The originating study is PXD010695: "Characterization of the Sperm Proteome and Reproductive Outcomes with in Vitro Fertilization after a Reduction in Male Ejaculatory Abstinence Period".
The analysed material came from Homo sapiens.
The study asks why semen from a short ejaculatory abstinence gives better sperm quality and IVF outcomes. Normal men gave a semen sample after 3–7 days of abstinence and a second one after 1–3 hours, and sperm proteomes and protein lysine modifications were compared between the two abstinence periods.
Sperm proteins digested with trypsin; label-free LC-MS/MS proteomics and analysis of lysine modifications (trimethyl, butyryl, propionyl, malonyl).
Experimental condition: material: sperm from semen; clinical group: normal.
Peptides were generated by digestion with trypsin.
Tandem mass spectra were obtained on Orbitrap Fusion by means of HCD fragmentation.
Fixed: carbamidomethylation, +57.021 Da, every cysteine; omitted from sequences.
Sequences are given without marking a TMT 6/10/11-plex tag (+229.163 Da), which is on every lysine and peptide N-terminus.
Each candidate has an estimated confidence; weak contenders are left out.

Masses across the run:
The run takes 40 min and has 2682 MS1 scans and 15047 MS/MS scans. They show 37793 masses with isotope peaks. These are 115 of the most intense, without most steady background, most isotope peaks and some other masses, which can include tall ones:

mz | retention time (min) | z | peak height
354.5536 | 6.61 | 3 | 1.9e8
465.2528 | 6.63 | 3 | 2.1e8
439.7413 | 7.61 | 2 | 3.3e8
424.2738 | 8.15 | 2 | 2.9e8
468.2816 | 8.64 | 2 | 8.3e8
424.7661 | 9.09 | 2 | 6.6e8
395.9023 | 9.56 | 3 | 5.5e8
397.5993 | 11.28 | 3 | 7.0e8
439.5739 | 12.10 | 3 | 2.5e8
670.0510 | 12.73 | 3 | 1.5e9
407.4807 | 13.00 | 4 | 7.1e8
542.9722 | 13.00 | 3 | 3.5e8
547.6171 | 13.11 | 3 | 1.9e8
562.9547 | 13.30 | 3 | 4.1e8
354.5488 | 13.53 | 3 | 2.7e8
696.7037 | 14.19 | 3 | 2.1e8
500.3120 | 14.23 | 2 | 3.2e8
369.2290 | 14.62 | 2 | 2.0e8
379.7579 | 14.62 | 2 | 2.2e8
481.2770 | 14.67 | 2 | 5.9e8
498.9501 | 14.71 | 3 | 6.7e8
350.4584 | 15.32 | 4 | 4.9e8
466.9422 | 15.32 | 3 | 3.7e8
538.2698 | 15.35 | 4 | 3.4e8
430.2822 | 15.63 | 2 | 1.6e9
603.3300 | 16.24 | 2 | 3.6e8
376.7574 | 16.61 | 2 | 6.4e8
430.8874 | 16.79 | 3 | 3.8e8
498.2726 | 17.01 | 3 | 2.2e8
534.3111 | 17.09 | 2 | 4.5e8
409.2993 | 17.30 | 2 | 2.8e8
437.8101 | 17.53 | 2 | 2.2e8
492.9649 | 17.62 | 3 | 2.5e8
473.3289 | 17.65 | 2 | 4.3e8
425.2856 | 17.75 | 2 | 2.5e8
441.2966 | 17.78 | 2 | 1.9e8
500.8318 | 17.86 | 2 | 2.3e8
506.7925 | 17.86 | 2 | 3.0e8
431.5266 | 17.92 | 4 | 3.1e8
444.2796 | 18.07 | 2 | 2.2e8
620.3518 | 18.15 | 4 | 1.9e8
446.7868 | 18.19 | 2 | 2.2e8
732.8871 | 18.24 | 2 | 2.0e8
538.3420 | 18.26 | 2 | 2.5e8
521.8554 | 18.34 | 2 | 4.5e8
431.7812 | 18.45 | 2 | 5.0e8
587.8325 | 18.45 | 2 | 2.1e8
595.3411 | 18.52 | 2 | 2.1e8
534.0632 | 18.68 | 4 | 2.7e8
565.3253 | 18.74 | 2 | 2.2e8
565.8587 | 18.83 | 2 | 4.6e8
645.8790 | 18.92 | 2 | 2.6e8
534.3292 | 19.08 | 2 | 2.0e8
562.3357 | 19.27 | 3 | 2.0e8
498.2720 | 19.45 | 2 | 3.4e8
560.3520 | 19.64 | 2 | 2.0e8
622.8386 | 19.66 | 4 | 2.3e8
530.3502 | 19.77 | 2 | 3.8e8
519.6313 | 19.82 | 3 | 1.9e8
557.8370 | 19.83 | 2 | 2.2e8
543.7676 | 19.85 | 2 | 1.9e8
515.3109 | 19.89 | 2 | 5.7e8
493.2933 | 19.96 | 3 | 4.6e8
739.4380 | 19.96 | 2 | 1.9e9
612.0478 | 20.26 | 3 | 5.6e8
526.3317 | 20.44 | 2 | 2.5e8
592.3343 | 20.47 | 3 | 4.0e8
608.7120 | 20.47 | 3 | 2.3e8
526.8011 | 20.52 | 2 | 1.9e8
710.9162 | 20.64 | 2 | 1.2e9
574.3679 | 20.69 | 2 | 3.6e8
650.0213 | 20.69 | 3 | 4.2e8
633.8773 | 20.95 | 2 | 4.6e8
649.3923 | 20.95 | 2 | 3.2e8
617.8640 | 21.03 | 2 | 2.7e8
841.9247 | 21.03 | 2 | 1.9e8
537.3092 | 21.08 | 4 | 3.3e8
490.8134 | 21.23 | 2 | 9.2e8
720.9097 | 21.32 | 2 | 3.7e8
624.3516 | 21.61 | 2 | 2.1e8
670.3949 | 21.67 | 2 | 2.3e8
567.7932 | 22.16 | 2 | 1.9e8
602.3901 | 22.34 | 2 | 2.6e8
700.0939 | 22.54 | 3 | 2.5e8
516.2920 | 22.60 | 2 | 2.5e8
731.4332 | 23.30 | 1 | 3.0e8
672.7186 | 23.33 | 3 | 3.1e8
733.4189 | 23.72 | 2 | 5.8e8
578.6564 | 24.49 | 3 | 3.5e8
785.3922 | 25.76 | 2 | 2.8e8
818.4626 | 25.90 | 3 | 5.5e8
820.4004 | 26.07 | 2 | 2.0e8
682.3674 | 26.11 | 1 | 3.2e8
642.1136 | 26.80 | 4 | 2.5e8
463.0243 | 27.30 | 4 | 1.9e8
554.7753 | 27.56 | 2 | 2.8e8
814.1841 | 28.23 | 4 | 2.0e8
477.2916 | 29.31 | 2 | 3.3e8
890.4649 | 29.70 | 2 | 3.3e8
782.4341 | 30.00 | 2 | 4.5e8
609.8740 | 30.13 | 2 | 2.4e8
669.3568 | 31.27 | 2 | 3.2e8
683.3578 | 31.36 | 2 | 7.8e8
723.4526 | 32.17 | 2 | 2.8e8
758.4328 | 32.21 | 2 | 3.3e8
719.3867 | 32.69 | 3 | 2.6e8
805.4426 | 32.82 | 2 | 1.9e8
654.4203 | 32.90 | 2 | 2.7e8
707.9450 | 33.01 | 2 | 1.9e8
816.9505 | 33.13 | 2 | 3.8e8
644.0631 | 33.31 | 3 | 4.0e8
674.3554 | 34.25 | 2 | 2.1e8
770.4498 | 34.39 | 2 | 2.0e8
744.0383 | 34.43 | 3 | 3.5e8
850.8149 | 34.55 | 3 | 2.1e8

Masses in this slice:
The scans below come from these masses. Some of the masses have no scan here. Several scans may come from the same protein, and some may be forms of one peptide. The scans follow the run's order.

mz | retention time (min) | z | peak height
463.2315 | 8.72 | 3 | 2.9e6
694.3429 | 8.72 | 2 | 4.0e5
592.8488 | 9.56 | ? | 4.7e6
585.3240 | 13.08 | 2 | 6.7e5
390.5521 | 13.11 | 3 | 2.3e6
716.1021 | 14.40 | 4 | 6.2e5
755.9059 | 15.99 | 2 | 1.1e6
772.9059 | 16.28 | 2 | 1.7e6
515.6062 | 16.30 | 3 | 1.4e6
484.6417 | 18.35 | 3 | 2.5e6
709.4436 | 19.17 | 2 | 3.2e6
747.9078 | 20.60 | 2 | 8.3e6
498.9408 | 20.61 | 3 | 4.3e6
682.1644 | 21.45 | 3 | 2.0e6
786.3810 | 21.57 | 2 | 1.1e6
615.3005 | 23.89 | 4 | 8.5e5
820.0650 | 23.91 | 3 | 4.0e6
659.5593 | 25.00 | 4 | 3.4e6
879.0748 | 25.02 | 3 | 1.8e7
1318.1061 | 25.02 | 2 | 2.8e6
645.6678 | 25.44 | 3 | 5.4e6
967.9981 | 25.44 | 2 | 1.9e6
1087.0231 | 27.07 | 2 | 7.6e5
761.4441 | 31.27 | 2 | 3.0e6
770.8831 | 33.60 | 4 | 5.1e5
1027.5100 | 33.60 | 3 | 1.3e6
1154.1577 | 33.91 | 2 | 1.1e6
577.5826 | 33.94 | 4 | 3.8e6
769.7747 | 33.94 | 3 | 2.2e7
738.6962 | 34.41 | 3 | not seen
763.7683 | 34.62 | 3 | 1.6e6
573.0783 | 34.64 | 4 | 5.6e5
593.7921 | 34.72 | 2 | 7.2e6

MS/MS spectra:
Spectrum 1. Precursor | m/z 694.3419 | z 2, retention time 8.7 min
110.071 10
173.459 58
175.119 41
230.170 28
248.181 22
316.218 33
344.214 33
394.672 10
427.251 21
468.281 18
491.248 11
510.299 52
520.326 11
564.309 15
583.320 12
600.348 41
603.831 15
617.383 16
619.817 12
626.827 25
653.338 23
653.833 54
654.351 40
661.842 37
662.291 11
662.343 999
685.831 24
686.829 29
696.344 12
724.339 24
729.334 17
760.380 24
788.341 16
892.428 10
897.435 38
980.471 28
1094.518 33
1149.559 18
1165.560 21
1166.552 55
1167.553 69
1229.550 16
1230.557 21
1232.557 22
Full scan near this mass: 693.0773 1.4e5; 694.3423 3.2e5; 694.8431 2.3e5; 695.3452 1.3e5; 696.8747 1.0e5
Interpretation: NM[Oxidation]HCPASGIR
Match confidence: high
Labelled peaks: imm. H 110.071, y1 175.119, whole tag 230.170, a1 316.218, b1 344.214, b2-CH4SO 427.251, b2 491.248, b3-CH4SO 564.309, y6-NH3 583.320, y6 600.348, precursor-CH4SO++ 662.343, precursor-NH3++ 685.831, b4-CH4SO 724.339, y7 760.380, b4 788.341, b6-CH4SO 892.428, y8 897.435, y9-CH4SO 980.471

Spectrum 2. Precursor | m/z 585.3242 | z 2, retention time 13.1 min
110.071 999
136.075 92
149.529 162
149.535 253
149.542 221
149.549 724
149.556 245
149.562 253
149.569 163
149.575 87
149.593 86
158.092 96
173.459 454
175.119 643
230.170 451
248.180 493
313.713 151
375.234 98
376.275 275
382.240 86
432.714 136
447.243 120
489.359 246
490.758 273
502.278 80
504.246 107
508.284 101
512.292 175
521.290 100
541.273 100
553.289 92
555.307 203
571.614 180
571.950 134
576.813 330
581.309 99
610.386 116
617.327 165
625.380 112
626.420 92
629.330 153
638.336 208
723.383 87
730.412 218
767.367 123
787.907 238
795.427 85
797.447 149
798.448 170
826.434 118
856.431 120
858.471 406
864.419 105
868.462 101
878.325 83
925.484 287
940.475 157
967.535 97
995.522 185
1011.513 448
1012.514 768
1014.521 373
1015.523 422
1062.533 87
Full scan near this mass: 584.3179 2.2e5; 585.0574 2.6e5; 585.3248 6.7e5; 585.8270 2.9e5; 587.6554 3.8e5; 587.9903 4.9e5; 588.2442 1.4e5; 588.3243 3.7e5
Interpretation: NCLLQHR
Match confidence: very high
Labelled peaks: imm. H 110.071, y1-NH3 158.092, y1 175.119, whole tag 230.170, b2 504.246, precursor-NH3++ 576.813, b3 617.327, b4 730.412, y6 826.434, b5 858.471, a6 967.535, b6 995.522

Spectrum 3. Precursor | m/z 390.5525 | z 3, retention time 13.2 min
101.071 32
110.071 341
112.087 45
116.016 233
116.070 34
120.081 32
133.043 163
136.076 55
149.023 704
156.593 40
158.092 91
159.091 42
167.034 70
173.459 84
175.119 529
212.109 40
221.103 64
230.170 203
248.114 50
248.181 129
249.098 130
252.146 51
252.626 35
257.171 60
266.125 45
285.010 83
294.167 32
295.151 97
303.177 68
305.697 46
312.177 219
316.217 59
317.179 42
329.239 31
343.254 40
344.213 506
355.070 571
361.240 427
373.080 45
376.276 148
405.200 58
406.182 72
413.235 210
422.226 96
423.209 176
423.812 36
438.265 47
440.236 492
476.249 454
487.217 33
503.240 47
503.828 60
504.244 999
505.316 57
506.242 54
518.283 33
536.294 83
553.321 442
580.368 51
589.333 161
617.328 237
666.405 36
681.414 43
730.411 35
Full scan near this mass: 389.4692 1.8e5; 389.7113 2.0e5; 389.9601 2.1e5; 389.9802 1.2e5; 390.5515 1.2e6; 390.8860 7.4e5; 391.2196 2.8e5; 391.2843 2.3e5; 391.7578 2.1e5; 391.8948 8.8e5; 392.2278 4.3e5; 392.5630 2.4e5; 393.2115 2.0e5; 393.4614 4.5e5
The same neutral mass as scan 2, at another charge and at about the same time. The peaks in common include scan 2's b2, b3, b4 and y1.
Interpretation: NCLLQHR
Match confidence: very high
Labelled peaks: imm. Q 101.071, imm. H 110.071, imm. R-NH3 112.087, imm. C(cam) 133.043, y2++ 156.593, y1-NH3 158.092, y1 175.119, y3-NH3++ 212.109, whole tag 230.170, internal-QH 266.125, y2-H2O 294.167, y2-NH3 295.151, y2 312.177, a1 316.217, b1 344.213, y3-H2O 422.226, y3-NH3 423.209, y3 440.236, a2 476.249, b2-NH3 487.217, b2 504.244, y4-NH3 536.294, y4 553.321, a3 589.333, b3 617.328, y5 666.405, b4 730.411

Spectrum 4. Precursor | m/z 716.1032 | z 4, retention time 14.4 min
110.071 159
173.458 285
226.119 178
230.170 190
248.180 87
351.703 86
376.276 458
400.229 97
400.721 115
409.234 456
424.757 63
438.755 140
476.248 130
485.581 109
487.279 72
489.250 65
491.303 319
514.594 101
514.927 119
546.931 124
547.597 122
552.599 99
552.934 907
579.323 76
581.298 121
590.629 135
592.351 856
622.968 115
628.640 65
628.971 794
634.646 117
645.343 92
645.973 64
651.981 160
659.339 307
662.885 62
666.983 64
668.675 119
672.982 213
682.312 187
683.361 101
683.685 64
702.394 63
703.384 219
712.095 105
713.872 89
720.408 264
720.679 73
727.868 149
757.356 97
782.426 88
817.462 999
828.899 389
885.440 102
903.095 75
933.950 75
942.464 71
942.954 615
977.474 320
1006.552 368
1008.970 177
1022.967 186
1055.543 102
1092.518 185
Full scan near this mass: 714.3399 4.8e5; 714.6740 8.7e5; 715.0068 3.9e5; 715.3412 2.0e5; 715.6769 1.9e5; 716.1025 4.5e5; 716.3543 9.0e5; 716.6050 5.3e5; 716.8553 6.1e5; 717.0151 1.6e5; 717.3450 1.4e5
Interpretation: KECPPSCHSDIDCPQTDK
Match confidence: very high
Labelled peaks: imm. H 110.071, internal-PQ 226.119, whole tag 230.170, y4-H2O++ 351.703, y1 376.276, y5-H2O++ 400.229, y5-NH3++ 400.721, y5++ 409.234, b3++ 438.755, b8+++ 485.581, b4++ 487.279, y6++ 489.250, y2 491.303, b9+++ 514.594, b9+++ M+1 514.927, b10+++ 552.934, b6++ 579.323, b11+++ 590.629, y3 592.351, b12+++ 628.971, b7++ 659.339, b13+++ 682.312, y4-H2O 702.394, y4-NH3 703.384, y4 720.408, b8++ 727.868, b15+++ 757.356, y5 817.462, b10++ 828.899, b11++ 885.440, b12-H2O++ 933.950, b12++ 942.954, b13++ 1022.967, y7 1092.518

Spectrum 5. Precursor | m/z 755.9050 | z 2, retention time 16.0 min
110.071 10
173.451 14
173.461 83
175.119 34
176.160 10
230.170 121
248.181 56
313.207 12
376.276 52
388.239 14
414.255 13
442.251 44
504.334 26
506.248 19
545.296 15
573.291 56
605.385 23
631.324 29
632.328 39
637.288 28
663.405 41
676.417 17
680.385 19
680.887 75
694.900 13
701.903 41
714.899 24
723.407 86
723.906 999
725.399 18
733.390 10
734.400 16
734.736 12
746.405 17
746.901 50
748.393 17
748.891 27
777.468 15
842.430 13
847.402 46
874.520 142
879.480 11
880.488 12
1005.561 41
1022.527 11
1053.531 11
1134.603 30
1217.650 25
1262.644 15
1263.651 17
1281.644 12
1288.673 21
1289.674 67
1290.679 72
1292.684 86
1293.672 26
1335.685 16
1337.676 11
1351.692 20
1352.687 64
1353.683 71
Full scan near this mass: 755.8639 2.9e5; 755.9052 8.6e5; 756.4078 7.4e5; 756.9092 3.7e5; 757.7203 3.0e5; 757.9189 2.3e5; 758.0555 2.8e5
Interpretation: M[Oxidation]EMPTATQK
Match confidence: high
Labelled peaks: whole tag 230.170, y1 376.276, b2-CH4SO 442.251, y2 504.334, b2 506.248, b3-CH4SO 573.291, y3 605.385, b3 637.288, y4 676.417, precursor-CH4SO++ 723.906, precursor-H2O++ 746.901, y5 777.468, b6-CH4SO 842.430, y6 874.520, y7 1005.561, y8 1134.603

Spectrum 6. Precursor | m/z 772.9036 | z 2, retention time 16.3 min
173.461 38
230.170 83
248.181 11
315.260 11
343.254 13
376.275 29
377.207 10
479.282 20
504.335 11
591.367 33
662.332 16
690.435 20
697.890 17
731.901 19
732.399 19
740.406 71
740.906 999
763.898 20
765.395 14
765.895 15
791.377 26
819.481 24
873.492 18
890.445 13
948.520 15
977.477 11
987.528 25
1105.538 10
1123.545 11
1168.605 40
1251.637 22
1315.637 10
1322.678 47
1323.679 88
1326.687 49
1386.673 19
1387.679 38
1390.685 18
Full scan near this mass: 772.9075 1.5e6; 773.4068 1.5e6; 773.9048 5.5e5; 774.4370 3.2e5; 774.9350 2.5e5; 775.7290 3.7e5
Interpretation: M[Oxidation]GYEEVSQK
Match confidence: high
Labelled peaks: whole tag 230.170, y1 376.275, b1 377.207, y2 504.335, y3 591.367, b4-CH4SO 662.332, y4 690.435, precursor-CH4SO++ 740.906, precursor-H2O++ 763.898, b5-CH4SO 791.377, y5 819.481, b6-CH4SO 890.445, y6 948.520, b7-CH4SO 977.477, b8-CH4SO 1105.538, y8 1168.605

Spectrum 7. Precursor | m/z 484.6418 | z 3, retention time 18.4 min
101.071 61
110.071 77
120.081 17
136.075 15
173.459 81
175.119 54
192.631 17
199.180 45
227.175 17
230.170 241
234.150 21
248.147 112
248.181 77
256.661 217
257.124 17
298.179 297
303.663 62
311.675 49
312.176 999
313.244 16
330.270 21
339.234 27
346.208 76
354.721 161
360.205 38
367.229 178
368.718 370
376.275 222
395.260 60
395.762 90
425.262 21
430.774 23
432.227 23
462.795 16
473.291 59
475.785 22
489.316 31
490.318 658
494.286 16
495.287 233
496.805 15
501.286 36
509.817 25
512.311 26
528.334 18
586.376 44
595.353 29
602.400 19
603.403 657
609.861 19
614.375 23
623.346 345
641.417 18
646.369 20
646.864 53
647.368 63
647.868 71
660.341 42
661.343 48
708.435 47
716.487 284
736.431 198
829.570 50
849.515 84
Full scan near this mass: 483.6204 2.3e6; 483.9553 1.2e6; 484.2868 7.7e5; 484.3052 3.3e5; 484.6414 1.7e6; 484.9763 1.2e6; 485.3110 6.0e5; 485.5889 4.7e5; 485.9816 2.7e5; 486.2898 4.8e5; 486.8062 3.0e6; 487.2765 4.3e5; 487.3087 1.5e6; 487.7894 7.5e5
Interpretation: HQQLLLNK
Match confidence: very high
Labelled peaks: imm. Q 101.071, imm. H 110.071, internal-LL-CO 199.180, internal-LL 227.175, whole tag 230.170, b2++ 248.147, internal-QQ 257.124, b3-NH3++ 303.663, b3++ 312.176, a1 339.234, b4-NH3++ 360.205, b1 367.229, b4++ 368.718, y1 376.275, b5++ 425.262, y2-NH3 473.291, y2 490.318, b2 495.287, y3-NH3 586.376, a3 595.353, y3 603.403, b3 623.346, a4 708.435, y4 716.487, b4 736.431, y5 829.570, b5 849.515

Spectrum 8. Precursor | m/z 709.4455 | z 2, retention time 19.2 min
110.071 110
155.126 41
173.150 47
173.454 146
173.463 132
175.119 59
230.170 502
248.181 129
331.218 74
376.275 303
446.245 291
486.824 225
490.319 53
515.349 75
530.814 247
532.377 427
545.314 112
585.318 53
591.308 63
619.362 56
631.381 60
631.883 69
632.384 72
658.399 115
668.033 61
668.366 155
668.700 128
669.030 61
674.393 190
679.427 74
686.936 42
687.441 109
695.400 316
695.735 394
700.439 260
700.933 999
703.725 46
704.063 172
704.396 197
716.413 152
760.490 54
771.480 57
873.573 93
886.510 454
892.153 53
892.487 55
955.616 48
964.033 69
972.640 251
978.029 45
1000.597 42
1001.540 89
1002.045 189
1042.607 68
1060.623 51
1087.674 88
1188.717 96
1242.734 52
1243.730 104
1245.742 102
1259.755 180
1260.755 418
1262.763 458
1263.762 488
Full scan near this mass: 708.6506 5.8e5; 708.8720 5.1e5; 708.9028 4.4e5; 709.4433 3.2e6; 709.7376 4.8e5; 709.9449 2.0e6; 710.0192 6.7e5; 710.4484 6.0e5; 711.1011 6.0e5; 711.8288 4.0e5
Interpretation: TDVILDRK
Match confidence: very high
Labelled peaks: whole tag 230.170, b1 331.218, y1 376.275, b2 446.245, y6++ 486.824, y2-NH3 515.349, y2 532.377, b3 545.314, b4 658.399, precursor-H2O++ 700.439, precursor-NH3++ 700.933, y4 760.490, b5 771.480, y5 873.573, b6 886.510, y6-NH3 955.616, y6 972.640, b7 1042.607, y7 1087.674

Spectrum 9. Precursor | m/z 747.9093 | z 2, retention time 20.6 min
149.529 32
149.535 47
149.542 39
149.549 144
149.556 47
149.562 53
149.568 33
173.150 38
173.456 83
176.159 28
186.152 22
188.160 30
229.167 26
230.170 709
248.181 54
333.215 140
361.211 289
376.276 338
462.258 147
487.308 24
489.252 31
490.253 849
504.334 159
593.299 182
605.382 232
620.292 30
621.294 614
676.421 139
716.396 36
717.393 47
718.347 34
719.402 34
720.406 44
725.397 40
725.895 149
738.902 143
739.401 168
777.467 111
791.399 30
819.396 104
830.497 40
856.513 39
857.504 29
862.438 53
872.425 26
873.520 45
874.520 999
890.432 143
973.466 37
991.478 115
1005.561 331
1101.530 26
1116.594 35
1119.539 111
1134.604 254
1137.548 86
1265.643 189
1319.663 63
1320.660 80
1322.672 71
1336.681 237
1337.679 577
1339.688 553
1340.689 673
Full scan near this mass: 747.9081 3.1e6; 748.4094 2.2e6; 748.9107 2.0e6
Relative to scan 5, the neutral mass is about 15.99 Da lighter. The peaks in common include that scan's y1, y2, y3, y4, y5, y6, y7 and y8. Shifted by that mass: scan 5's b2 to 490.253, b3 to 621.294.
Interpretation: MEMPTATQK
Match confidence: very high
Labelled peaks: whole tag 230.170, a1 333.215, b1 361.211, y1 376.276, a2 462.258, y2-NH3 487.308, b2 490.253, y2 504.334, a3 593.299, y3 605.382, b3 621.294, y4 676.421, b4 718.347, precursor-H2O++ 738.902, precursor-NH3++ 739.401, y5 777.467, a5 791.399, b5 819.396, y6-H2O 856.513, a6 862.438, b6-H2O 872.425, y6 874.520, b6 890.432, b7-H2O 973.466, b7 991.478, y7 1005.561, b8-H2O 1101.530, y8-H2O 1116.594, b8 1119.539, y8 1134.604

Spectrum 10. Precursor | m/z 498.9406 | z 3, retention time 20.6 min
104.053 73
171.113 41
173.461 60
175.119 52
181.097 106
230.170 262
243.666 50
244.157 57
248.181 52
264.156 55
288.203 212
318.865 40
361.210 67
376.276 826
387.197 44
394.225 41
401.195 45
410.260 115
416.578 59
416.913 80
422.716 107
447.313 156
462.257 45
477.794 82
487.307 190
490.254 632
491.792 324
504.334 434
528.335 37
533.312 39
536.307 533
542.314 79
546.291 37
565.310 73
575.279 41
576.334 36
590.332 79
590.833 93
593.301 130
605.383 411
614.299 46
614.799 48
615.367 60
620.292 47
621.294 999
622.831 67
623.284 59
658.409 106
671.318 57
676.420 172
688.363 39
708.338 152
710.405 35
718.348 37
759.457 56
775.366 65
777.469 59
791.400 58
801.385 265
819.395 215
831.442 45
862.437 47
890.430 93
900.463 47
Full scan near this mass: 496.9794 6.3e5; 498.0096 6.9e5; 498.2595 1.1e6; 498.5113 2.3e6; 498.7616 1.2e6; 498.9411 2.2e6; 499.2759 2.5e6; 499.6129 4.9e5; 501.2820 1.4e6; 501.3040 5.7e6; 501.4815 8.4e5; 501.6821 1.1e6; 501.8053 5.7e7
Same neutral mass as scan 9, at another charge and at about the same time. The peaks in common include that scan's b4, b5, b6, y1, y2, y3, y4 and y5.
Interpretation: MEMPTATQK
Match confidence: very high
Labelled peaks: imm. M 104.053, whole tag 230.170, y2-NH3++ 244.157, b1 361.210, y1 376.276, a2 462.257, y2-NH3 487.307, b2 490.254, y2 504.334, a3 593.301, y3 605.383, b3 621.294, y4-H2O 658.409, y4 676.420, b4 718.348, y5-H2O 759.457, y5 777.469, a5 791.400, b5-H2O 801.385, b5 819.395, a6 862.437, b6 890.430

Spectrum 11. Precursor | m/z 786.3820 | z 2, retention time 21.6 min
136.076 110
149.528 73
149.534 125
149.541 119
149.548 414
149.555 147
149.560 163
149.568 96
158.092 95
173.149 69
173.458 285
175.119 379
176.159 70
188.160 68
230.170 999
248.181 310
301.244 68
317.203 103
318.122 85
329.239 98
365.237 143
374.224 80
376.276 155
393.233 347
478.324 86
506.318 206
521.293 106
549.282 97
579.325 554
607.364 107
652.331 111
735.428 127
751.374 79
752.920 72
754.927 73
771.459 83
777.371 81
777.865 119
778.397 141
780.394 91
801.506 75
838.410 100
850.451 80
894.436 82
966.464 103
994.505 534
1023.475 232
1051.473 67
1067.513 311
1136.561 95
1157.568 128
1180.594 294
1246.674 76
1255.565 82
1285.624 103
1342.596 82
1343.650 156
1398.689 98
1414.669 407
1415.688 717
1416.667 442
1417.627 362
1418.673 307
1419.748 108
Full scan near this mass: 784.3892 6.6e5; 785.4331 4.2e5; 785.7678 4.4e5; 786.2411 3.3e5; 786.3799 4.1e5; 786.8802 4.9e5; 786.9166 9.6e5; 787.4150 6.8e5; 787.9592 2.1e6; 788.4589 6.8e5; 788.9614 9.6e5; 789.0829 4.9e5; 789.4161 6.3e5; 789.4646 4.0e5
Interpretation: SGFMQNEITCR
Match confidence: very high
Labelled peaks: y1-NH3 158.092, y1 175.119, whole tag 230.170, b1 317.203, y2-NH3 318.122, b2 374.224, b3 521.293, y4 549.282, b4 652.331, precursor-H2O++ 777.371, precursor-NH3++ 777.865, b5 780.394, b6 894.436, b7 1023.475, y8 1051.473, b8 1136.561, y10 1255.565

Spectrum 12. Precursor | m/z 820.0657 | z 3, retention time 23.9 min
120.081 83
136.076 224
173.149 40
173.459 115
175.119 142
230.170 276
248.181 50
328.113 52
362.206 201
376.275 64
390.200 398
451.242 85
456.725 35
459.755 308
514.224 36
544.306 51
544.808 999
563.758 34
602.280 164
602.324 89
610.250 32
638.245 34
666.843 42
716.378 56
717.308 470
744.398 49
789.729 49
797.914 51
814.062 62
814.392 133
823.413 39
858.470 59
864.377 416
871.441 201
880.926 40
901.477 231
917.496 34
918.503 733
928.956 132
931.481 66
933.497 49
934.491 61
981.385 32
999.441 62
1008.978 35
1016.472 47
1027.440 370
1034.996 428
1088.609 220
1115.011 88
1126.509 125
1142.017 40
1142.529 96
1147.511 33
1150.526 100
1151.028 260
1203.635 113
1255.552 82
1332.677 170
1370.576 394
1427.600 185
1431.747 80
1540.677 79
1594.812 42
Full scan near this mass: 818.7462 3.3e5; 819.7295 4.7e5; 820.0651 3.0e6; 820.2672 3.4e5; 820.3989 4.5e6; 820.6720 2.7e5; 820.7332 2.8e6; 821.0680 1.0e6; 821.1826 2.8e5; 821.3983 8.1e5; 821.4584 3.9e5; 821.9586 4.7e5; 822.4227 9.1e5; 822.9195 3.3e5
Interpretation: CPDDFYVEDGIPCKER
Match confidence: very high
Labelled peaks: imm. F 120.081, imm. Y 136.076, y1 175.119, whole tag 230.170, internal-PDD 328.113, a1 362.206, b1 390.200, y5-NH3++ 451.242, y5++ 459.755, y7++ 544.808, b3 602.280, y8++ 602.324, internal-PDDFY 638.245, y9++ 666.843, y10++ 716.378, b4 717.308, y11++ 797.914, precursor-H2O+++ 814.062, precursor-NH3+++ 814.392, b5 864.377, y12++ 871.441, y5-NH3 901.477, y5 918.503, y13++ 928.956, a6 999.441, b6 1027.440, y15++ 1034.996, y7 1088.609, b7 1126.509, b15++ 1142.529, y8 1203.635, b8 1255.552, y9 1332.677, b9 1370.576, b10 1427.600, y10 1431.747, b11 1540.677, y11 1594.812

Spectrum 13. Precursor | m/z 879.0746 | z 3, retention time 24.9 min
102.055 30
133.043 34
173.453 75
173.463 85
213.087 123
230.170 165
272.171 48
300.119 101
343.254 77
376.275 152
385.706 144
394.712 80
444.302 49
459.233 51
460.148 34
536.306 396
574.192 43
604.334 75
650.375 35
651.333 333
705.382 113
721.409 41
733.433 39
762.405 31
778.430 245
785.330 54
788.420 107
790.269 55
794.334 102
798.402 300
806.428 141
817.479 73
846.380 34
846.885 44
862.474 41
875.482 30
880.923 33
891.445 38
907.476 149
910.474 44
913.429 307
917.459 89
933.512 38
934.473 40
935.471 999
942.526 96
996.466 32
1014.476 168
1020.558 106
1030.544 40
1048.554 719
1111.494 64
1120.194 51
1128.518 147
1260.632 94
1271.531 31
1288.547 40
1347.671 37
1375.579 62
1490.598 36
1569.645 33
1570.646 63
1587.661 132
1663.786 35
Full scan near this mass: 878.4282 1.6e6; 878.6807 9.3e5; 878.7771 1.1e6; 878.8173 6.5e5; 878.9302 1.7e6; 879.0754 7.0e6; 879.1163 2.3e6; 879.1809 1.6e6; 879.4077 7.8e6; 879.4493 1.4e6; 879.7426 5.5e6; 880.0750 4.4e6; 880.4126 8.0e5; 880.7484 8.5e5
Interpretation: LTCTTELPDSCNTDFDCK
Match confidence: very high
Labelled peaks: imm. E 102.055, imm. C(cam) 133.043, internal-PD 213.087, whole tag 230.170, internal-PDS 300.119, b1 343.254, y1 376.275, b2 444.302, internal-PDSC 460.148, y2 536.306, internal-PDSCN 574.192, b3 604.334, y3 651.333, b4 705.382, a5 778.430, y11-H2O++ 785.330, b5-H2O 788.420, y11++ 794.334, y4 798.402, b5 806.428, a6 907.476, y5 913.429, b6-H2O 917.459, b6 935.471, y6-H2O 996.466, y6 1014.476, a7 1020.558, b7-H2O 1030.544, b7 1048.554, y7-NH3 1111.494, y7 1128.518, b9 1260.632, y8-NH3 1271.531, y8 1288.547, b10 1347.671, y9 1375.579, y10 1490.598, y11-H2O 1569.645, y11-NH3 1570.646, y11 1587.661

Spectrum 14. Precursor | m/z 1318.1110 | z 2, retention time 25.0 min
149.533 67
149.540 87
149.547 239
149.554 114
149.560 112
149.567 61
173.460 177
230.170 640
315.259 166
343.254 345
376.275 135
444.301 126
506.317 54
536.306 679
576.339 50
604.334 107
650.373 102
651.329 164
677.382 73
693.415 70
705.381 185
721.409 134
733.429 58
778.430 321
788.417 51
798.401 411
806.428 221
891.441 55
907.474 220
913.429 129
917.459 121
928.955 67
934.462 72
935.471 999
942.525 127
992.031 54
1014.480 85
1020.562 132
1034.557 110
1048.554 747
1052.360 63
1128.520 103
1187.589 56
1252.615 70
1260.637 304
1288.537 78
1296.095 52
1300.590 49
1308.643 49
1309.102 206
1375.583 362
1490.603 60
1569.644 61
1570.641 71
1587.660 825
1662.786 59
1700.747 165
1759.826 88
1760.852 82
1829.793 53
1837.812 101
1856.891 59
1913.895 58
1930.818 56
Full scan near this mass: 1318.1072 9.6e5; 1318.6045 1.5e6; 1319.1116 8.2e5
Same neutral mass as scan 13, in a different charge state and at about the same time. Recurring here: scan 13's y3, y4, y5, y6, y7, y9, y10 and y11.
Interpretation: LTCTTELPDSCNTDFDCK
Match confidence: very high
Labelled peaks: whole tag 230.170, a1 315.259, b1 343.254, y1 376.275, b2 444.301, y2 536.306, a3 576.339, b3 604.334, y3 651.329, a4 677.382, b4 705.381, a5 778.430, b5-H2O 788.417, y4 798.401, b5 806.428, a6 907.474, y5 913.429, b6-H2O 917.459, b6 935.471, y6 1014.480, a7 1020.562, b7 1048.554, y7 1128.520, b9 1260.637, precursor-H2O++ 1309.102, y9 1375.583, y10 1490.603, y11-H2O 1569.644, y11-NH3 1570.641, y11 1587.660, y12 1700.747, y13 1829.793, b14 1837.812

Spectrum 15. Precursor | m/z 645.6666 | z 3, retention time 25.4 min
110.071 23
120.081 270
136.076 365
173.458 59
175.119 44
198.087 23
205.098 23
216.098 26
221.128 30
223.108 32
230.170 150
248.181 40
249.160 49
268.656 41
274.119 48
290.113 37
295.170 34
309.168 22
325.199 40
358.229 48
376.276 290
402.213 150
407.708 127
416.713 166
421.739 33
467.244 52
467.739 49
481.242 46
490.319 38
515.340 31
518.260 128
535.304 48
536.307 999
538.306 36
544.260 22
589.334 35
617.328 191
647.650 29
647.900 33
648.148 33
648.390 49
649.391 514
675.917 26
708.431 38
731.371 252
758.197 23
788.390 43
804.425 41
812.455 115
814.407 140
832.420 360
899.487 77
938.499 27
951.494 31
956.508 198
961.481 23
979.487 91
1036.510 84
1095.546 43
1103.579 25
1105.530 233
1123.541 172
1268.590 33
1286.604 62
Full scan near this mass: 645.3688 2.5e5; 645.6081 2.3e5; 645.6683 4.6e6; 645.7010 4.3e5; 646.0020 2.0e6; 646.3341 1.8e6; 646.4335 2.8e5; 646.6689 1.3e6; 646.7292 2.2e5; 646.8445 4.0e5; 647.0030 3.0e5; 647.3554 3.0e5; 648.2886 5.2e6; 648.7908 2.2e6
Interpretation: QCVNTFGSYICK
Match confidence: very high
Labelled peaks: imm. F 120.081, imm. Y 136.076, internal-NT-H2O 198.087, internal-FG 205.098, internal-NT 216.098, whole tag 230.170, y2++ 268.656, y3++ 325.199, b1 358.229, y1 376.276, b2 518.260, y2 536.307, a3 589.334, b3 617.328, y3 649.391, b4 731.371, a5 804.425, y4 812.455, b5-H2O 814.407, b5 832.420, y5 899.487, y6-H2O 938.499, a6 951.494, y6 956.508, b6-H2O 961.481, b6 979.487, b7 1036.510, a8 1095.546, y7 1103.579, b8-H2O 1105.530, b8 1123.541, b9-H2O 1268.590, b9 1286.604

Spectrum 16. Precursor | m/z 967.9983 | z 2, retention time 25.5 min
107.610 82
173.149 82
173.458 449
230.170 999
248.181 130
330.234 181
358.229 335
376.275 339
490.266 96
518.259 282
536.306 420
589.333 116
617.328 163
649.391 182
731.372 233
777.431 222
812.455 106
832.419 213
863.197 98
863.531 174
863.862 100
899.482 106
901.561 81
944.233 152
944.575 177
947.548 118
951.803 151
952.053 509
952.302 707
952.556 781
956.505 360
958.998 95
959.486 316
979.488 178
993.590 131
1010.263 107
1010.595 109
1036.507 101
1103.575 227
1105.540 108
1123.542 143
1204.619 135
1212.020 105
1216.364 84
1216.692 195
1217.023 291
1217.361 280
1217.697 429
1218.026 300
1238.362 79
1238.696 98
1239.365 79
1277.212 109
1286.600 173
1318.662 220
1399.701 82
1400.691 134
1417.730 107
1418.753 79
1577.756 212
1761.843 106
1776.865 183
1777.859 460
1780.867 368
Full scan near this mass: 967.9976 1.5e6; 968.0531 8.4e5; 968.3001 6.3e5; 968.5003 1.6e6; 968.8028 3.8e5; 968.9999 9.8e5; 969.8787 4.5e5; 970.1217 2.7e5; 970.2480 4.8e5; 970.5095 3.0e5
Same neutral mass as scan 15, in a different charge state and at about the same time. Recurring here: scan 15's b9, y1, y2, y3, y4, y5, y6 and y7.
Interpretation: QCVNTFGSYICK
Match confidence: very high
Labelled peaks: whole tag 230.170, a1 330.234, b1 358.229, y1 376.275, a2 490.266, b2 518.259, y2 536.306, a3 589.333, b3 617.328, y3 649.391, b4 731.372, y4 812.455, b5 832.419, y5 899.482, y6 956.505, precursor-H2O++ 958.998, precursor-NH3++ 959.486, b6 979.488, b7 1036.507, y7 1103.575, b8-H2O 1105.540, b8 1123.542, y8 1204.619, b9 1286.600, y9 1318.662, b10 1399.701, y10-NH3 1400.691, y10 1417.730, y11 1577.756

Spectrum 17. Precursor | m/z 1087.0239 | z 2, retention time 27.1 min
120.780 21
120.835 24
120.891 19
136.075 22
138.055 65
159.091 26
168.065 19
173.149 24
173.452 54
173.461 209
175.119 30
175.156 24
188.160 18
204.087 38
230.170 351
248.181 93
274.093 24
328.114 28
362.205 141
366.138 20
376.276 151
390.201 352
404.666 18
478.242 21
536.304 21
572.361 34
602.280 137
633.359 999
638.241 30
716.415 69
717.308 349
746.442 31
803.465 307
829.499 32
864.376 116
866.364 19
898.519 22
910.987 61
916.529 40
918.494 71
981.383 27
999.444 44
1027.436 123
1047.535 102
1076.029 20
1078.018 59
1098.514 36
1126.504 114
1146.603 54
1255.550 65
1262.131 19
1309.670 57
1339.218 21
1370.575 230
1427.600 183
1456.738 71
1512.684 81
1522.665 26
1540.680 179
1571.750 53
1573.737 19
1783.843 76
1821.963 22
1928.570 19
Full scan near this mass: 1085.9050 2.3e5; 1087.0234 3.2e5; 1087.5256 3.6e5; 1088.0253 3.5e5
Against scan 12, the neutral mass is about 285.14 Da lighter. Recurring here: that scan's b4, b5, b6, b7, b8, b9, b10 and b11. Shifted by that mass: that scan's y5 to 633.359 (y3 here), y7 to 803.465 (y5 here), y8 to 918.494 (y6 here), y9 to 1047.535 (y7 here), y10 to 1146.603 (y8 here).
Interpretation: CPDDFYVEDGIPCK
Match confidence: very high
Labelled peaks: imm. Y 136.075, whole tag 230.170, internal-PDD 328.114, a1 362.205, y1 376.276, b1 390.201, y2 536.304, b3 602.280, y3 633.359, internal-PDDFY 638.241, b4 717.308, y4 746.442, y5 803.465, b5 864.376, y6 918.494, a6 999.444, b6 1027.436, y7 1047.535, precursor-H2O++ 1078.018, a7 1098.514, b7 1126.504, y8 1146.603, b8 1255.550, y9 1309.670, b9 1370.575, b10 1427.600, y10 1456.738, a11 1512.684, b11-H2O 1522.665, b11 1540.680, y11 1571.750, y13 1783.843

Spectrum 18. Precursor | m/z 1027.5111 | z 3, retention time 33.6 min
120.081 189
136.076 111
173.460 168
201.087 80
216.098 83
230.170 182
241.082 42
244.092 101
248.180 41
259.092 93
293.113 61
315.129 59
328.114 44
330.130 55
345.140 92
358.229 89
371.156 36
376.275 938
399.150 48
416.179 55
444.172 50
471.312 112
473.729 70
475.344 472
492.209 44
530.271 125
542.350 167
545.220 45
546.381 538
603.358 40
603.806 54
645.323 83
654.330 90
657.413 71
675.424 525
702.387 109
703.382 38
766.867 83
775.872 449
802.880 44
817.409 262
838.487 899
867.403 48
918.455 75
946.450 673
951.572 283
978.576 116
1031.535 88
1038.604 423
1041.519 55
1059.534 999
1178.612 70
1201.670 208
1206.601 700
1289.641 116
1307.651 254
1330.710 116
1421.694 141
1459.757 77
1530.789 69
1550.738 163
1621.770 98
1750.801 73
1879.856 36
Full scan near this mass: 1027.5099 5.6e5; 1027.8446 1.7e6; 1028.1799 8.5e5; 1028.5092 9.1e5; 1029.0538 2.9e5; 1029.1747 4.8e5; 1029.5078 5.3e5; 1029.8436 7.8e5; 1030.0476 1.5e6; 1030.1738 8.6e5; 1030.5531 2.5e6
Interpretation: QIACDELFTNEAEEYSLYEAVK
Match confidence: very high
Labelled peaks: imm. F 120.081, imm. Y 136.076, internal-EA 201.087, internal-TN 216.098, whole tag 230.170, internal-EE-H2O 241.082, internal-NE 244.092, internal-EE 259.092, internal-EY 293.113, internal-NEA 315.129, internal-EAE 330.130, internal-TNE 345.140, b1 358.229, y1 376.275, internal-TNEA 416.179, internal-NEAE 444.172, b2 471.312, y2 475.344, internal-FTNE 492.209, b3 542.350, y3 546.381, y4-H2O 657.413, y4 675.424, b4 702.387, b5 817.409, y5 838.487, a6 918.455, b6 946.450, y6 951.572, a7 1031.535, y7 1038.604, b7-H2O 1041.519, b7 1059.534, a8 1178.612, y8 1201.670, b8 1206.601, b9-H2O 1289.641, b9 1307.651, y9 1330.710, b10 1421.694, y10 1459.757, y11 1530.789, b11 1550.738, b12 1621.770, b13 1750.801, b14 1879.856

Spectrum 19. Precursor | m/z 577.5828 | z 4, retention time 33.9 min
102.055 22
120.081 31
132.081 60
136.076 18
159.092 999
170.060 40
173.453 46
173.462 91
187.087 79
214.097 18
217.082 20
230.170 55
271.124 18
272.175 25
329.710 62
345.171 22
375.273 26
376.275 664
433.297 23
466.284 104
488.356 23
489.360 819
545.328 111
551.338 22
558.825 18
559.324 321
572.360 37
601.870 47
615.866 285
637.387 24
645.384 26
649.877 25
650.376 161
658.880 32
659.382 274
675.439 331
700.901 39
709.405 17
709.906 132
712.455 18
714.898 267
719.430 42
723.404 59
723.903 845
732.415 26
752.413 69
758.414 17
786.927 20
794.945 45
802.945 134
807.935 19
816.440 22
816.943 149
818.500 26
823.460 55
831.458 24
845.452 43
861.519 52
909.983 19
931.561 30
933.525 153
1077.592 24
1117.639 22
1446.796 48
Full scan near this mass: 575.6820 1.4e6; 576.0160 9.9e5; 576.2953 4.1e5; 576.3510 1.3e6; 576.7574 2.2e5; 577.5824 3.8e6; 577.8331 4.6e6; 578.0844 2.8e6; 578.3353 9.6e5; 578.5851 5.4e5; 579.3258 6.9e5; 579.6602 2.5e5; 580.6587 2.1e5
Interpretation: KTENWLSEWWLK
Match confidence: very high
Labelled peaks: imm. E 102.055, imm. W 159.092, internal-SE 217.082, whole tag 230.170, y3-NH3++ 329.710, y1 376.275, b4++ 466.284, y2 489.360, b5++ 559.324, b6++ 615.866, b7-H2O++ 650.376, b7++ 659.382, y3 675.439, b8-H2O++ 714.898, b8++ 723.903, b9-H2O++ 807.935, b9++ 816.943, y4 861.519, b10++ 909.983, b4 931.561, y6 1077.592, b5 1117.639, b8 1446.796

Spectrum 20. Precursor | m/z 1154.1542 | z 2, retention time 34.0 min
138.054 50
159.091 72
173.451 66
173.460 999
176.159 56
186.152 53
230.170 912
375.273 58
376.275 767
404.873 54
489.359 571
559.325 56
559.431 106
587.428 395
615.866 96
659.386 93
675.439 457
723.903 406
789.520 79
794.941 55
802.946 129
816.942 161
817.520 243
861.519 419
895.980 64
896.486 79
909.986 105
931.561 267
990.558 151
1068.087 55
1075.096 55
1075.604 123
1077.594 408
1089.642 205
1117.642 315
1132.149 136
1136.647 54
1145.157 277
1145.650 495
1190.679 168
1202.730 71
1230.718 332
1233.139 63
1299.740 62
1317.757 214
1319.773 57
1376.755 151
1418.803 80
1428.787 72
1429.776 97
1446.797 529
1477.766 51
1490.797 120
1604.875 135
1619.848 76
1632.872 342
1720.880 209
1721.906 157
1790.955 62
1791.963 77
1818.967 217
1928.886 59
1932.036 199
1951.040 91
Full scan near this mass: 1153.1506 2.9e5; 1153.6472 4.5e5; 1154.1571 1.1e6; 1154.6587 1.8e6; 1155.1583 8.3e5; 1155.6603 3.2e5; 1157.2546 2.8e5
Same neutral mass as scan 19, at another charge and at about the same time. Recurring here: scan 19's b8++, b9++, b10++, y1, y2, y3, y4 and y6.
Interpretation: KTENWLSEWWLK
Match confidence: very high
Labelled peaks: imm. W 159.091, whole tag 230.170, y1 376.275, y2 489.359, a1 559.431, b1 587.428, b6++ 615.866, b7++ 659.386, y3 675.439, b8++ 723.903, a3 789.520, b9++ 816.942, b3 817.520, y4 861.519, b10++ 909.986, b4 931.561, y5 990.558, y6 1077.594, a5 1089.642, b5 1117.642, precursor-H2O++ 1145.157, precursor-NH3++ 1145.650, y7 1190.679, a6 1202.730, b6 1230.718, b7-H2O 1299.740, b7 1317.757, y8 1376.755, a8 1418.803, b8-H2O 1428.787, b8-NH3 1429.776, b8 1446.797, y9 1490.797, a9 1604.875, y10 1619.848, b9 1632.872, y11 1720.880, a10 1790.955, a10 M+1 1791.963, b10 1818.967, b11 1932.036

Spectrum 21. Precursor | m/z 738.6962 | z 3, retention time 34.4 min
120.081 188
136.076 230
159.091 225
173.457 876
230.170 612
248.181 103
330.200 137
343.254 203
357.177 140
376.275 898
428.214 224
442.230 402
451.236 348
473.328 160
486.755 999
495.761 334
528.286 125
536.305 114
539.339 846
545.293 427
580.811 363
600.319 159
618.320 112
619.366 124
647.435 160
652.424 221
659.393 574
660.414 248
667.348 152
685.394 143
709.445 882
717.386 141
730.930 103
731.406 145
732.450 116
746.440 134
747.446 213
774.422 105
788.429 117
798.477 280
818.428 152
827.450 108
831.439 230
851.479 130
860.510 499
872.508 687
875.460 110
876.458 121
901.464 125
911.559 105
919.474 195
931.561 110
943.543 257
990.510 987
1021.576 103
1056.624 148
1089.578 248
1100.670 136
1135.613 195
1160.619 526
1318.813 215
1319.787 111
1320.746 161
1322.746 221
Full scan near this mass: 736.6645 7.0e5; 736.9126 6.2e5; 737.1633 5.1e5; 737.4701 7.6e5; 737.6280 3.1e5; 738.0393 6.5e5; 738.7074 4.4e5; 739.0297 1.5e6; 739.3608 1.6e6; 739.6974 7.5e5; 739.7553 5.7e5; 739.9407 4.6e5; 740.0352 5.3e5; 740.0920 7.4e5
Interpretation: no reliable match

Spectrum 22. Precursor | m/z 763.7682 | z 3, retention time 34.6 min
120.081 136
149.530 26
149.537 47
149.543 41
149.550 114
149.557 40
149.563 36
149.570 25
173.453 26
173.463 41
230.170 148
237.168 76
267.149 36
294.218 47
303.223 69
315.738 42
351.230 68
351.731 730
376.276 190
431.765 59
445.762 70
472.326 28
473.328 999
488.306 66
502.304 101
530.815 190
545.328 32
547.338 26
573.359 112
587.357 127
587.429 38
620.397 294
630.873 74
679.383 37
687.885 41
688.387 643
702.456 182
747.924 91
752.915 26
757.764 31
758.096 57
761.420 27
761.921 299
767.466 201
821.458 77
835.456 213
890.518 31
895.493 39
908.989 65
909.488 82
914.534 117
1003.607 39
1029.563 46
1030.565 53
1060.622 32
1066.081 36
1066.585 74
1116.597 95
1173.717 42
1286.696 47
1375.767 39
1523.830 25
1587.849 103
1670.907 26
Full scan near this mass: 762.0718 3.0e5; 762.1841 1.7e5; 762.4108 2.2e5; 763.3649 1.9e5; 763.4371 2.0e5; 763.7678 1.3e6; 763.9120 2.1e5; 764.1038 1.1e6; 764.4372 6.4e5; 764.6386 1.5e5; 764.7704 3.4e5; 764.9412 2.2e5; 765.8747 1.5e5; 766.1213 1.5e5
Interpretation: KN[Deamidated]GMIGLSDFFFPK
Match confidence: very high
Labelled peaks: imm. F 120.081, whole tag 230.170, y2++ 237.168, b1++ 294.218, b2++ 351.731, y1 376.276, b4++ 445.762, y2 473.328, b5++ 502.304, b6++ 530.815, b7++ 587.357, b1 587.429, y3 620.397, b8++ 630.873, b9-H2O++ 679.383, b9++ 688.387, b2 702.456, b10-H2O++ 752.915, precursor-H2O+++ 757.764, precursor-NH3+++ 758.096, b10++ 761.921, y4 767.466, b11++ 835.456, b4 890.518, b12++ 908.989, b12++ M+1 909.488, y5 914.534, b5 1003.607, y6 1029.563, y6 M+1 1030.565, b6 1060.622, y7 1116.597, b7 1173.717, y9 1286.696, b9 1375.767, y12 1587.849

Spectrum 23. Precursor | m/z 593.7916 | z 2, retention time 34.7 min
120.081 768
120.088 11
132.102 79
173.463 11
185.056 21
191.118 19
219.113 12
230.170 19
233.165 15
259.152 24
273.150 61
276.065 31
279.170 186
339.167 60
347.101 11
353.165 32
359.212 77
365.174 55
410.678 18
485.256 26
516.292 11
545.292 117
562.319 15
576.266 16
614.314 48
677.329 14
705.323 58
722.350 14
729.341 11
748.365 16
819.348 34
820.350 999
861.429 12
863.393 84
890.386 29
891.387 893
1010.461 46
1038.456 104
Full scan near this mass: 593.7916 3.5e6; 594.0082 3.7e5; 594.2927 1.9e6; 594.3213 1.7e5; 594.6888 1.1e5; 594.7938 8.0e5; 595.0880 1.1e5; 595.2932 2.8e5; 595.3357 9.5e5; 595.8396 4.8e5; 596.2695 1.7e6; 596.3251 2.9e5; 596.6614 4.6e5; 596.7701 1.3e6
Interpretation: no peptide assigned

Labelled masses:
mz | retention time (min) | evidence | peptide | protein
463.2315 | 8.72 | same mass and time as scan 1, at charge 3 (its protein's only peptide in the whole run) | NM[Oxidation]HCPASGIR | SPRYD7 (rests on one peptide)
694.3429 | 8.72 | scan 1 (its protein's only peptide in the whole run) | NM[Oxidation]HCPASGIR | SPRYD7 (rests on one peptide)
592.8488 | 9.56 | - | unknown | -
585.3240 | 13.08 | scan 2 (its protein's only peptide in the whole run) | NCLLQHR | APAF1 (rests on one peptide)
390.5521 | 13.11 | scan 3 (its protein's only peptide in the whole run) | NCLLQHR | APAF1 (rests on one peptide)
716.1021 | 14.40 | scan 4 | KECPPSCHSDIDCPQTDK | WFDC8
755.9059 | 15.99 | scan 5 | M[Oxidation]EMPTATQK | ROPN1L
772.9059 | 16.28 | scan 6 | M[Oxidation]GYEEVSQK | OTULIN
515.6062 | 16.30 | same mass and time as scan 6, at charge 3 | M[Oxidation]GYEEVSQK | OTULIN
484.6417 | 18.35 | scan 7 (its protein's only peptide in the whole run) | HQQLLLNK | RWDD2A (rests on one peptide)
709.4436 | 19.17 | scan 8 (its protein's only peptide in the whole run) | TDVILDRK | NMES1 (rests on one peptide)
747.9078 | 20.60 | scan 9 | MEMPTATQK | ROPN1L
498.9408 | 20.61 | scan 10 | MEMPTATQK | ROPN1L
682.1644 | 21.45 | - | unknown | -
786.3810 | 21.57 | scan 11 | SGFMQNEITCR | ADAM29
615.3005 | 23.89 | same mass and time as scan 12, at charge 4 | CPDDFYVEDGIPCKER | ADAM29
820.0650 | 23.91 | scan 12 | CPDDFYVEDGIPCKER | ADAM29
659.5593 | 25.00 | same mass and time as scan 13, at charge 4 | LTCTTELPDSCNTDFDCK | WFDC8
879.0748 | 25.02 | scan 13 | LTCTTELPDSCNTDFDCK | WFDC8
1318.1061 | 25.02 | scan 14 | LTCTTELPDSCNTDFDCK | WFDC8
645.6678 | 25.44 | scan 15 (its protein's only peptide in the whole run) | QCVNTFGSYICK | NPNT (rests on one peptide)
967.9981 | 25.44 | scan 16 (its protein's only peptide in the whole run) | QCVNTFGSYICK | NPNT (rests on one peptide)
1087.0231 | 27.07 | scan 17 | CPDDFYVEDGIPCK | ADAM29
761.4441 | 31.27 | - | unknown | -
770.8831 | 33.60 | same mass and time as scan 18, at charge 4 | QIACDELFTNEAEEYSLYEAVK | OTULIN
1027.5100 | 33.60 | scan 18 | QIACDELFTNEAEEYSLYEAVK | OTULIN
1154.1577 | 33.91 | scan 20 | KTENWLSEWWLK | CRAT
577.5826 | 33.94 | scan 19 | KTENWLSEWWLK | CRAT
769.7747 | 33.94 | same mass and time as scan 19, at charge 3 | KTENWLSEWWLK | CRAT
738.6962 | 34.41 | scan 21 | unknown | -
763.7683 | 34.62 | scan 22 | KN[Deamidated]GMIGLSDFFFPK | ROPN1L
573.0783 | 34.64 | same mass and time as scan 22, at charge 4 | KN[Deamidated]GMIGLSDFFFPK | ROPN1L
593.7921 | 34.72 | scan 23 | unknown | -

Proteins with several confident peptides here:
- Scans 4, 13 and 14: 2 peptides of WAP four-disulfide core domain protein 8 (WFDC8, Q8IUA0). These scans cover residues 56-73 and 163-180 of its 241 residues.
- Scans 5, 9, 10 and 22: 2 peptides of Ropporin-1-like protein (ROPN1L, Q96C74). These scans cover residues 61-69 and 202-215 of its 230 residues.
- Scans 6 and 18: 2 peptides of Ubiquitin thioesterase otulin (OTULIN, Q96BN8). These scans cover residues 108-116 and 212-233 of its 352 residues.
- Scans 11, 12 and 17: 3 peptides of Disintegrin and metalloproteinase domain-containing protein 29 (ADAM29, Q9UKF5). These scans cover residues 164-174 and 475-490 of its 820 residues.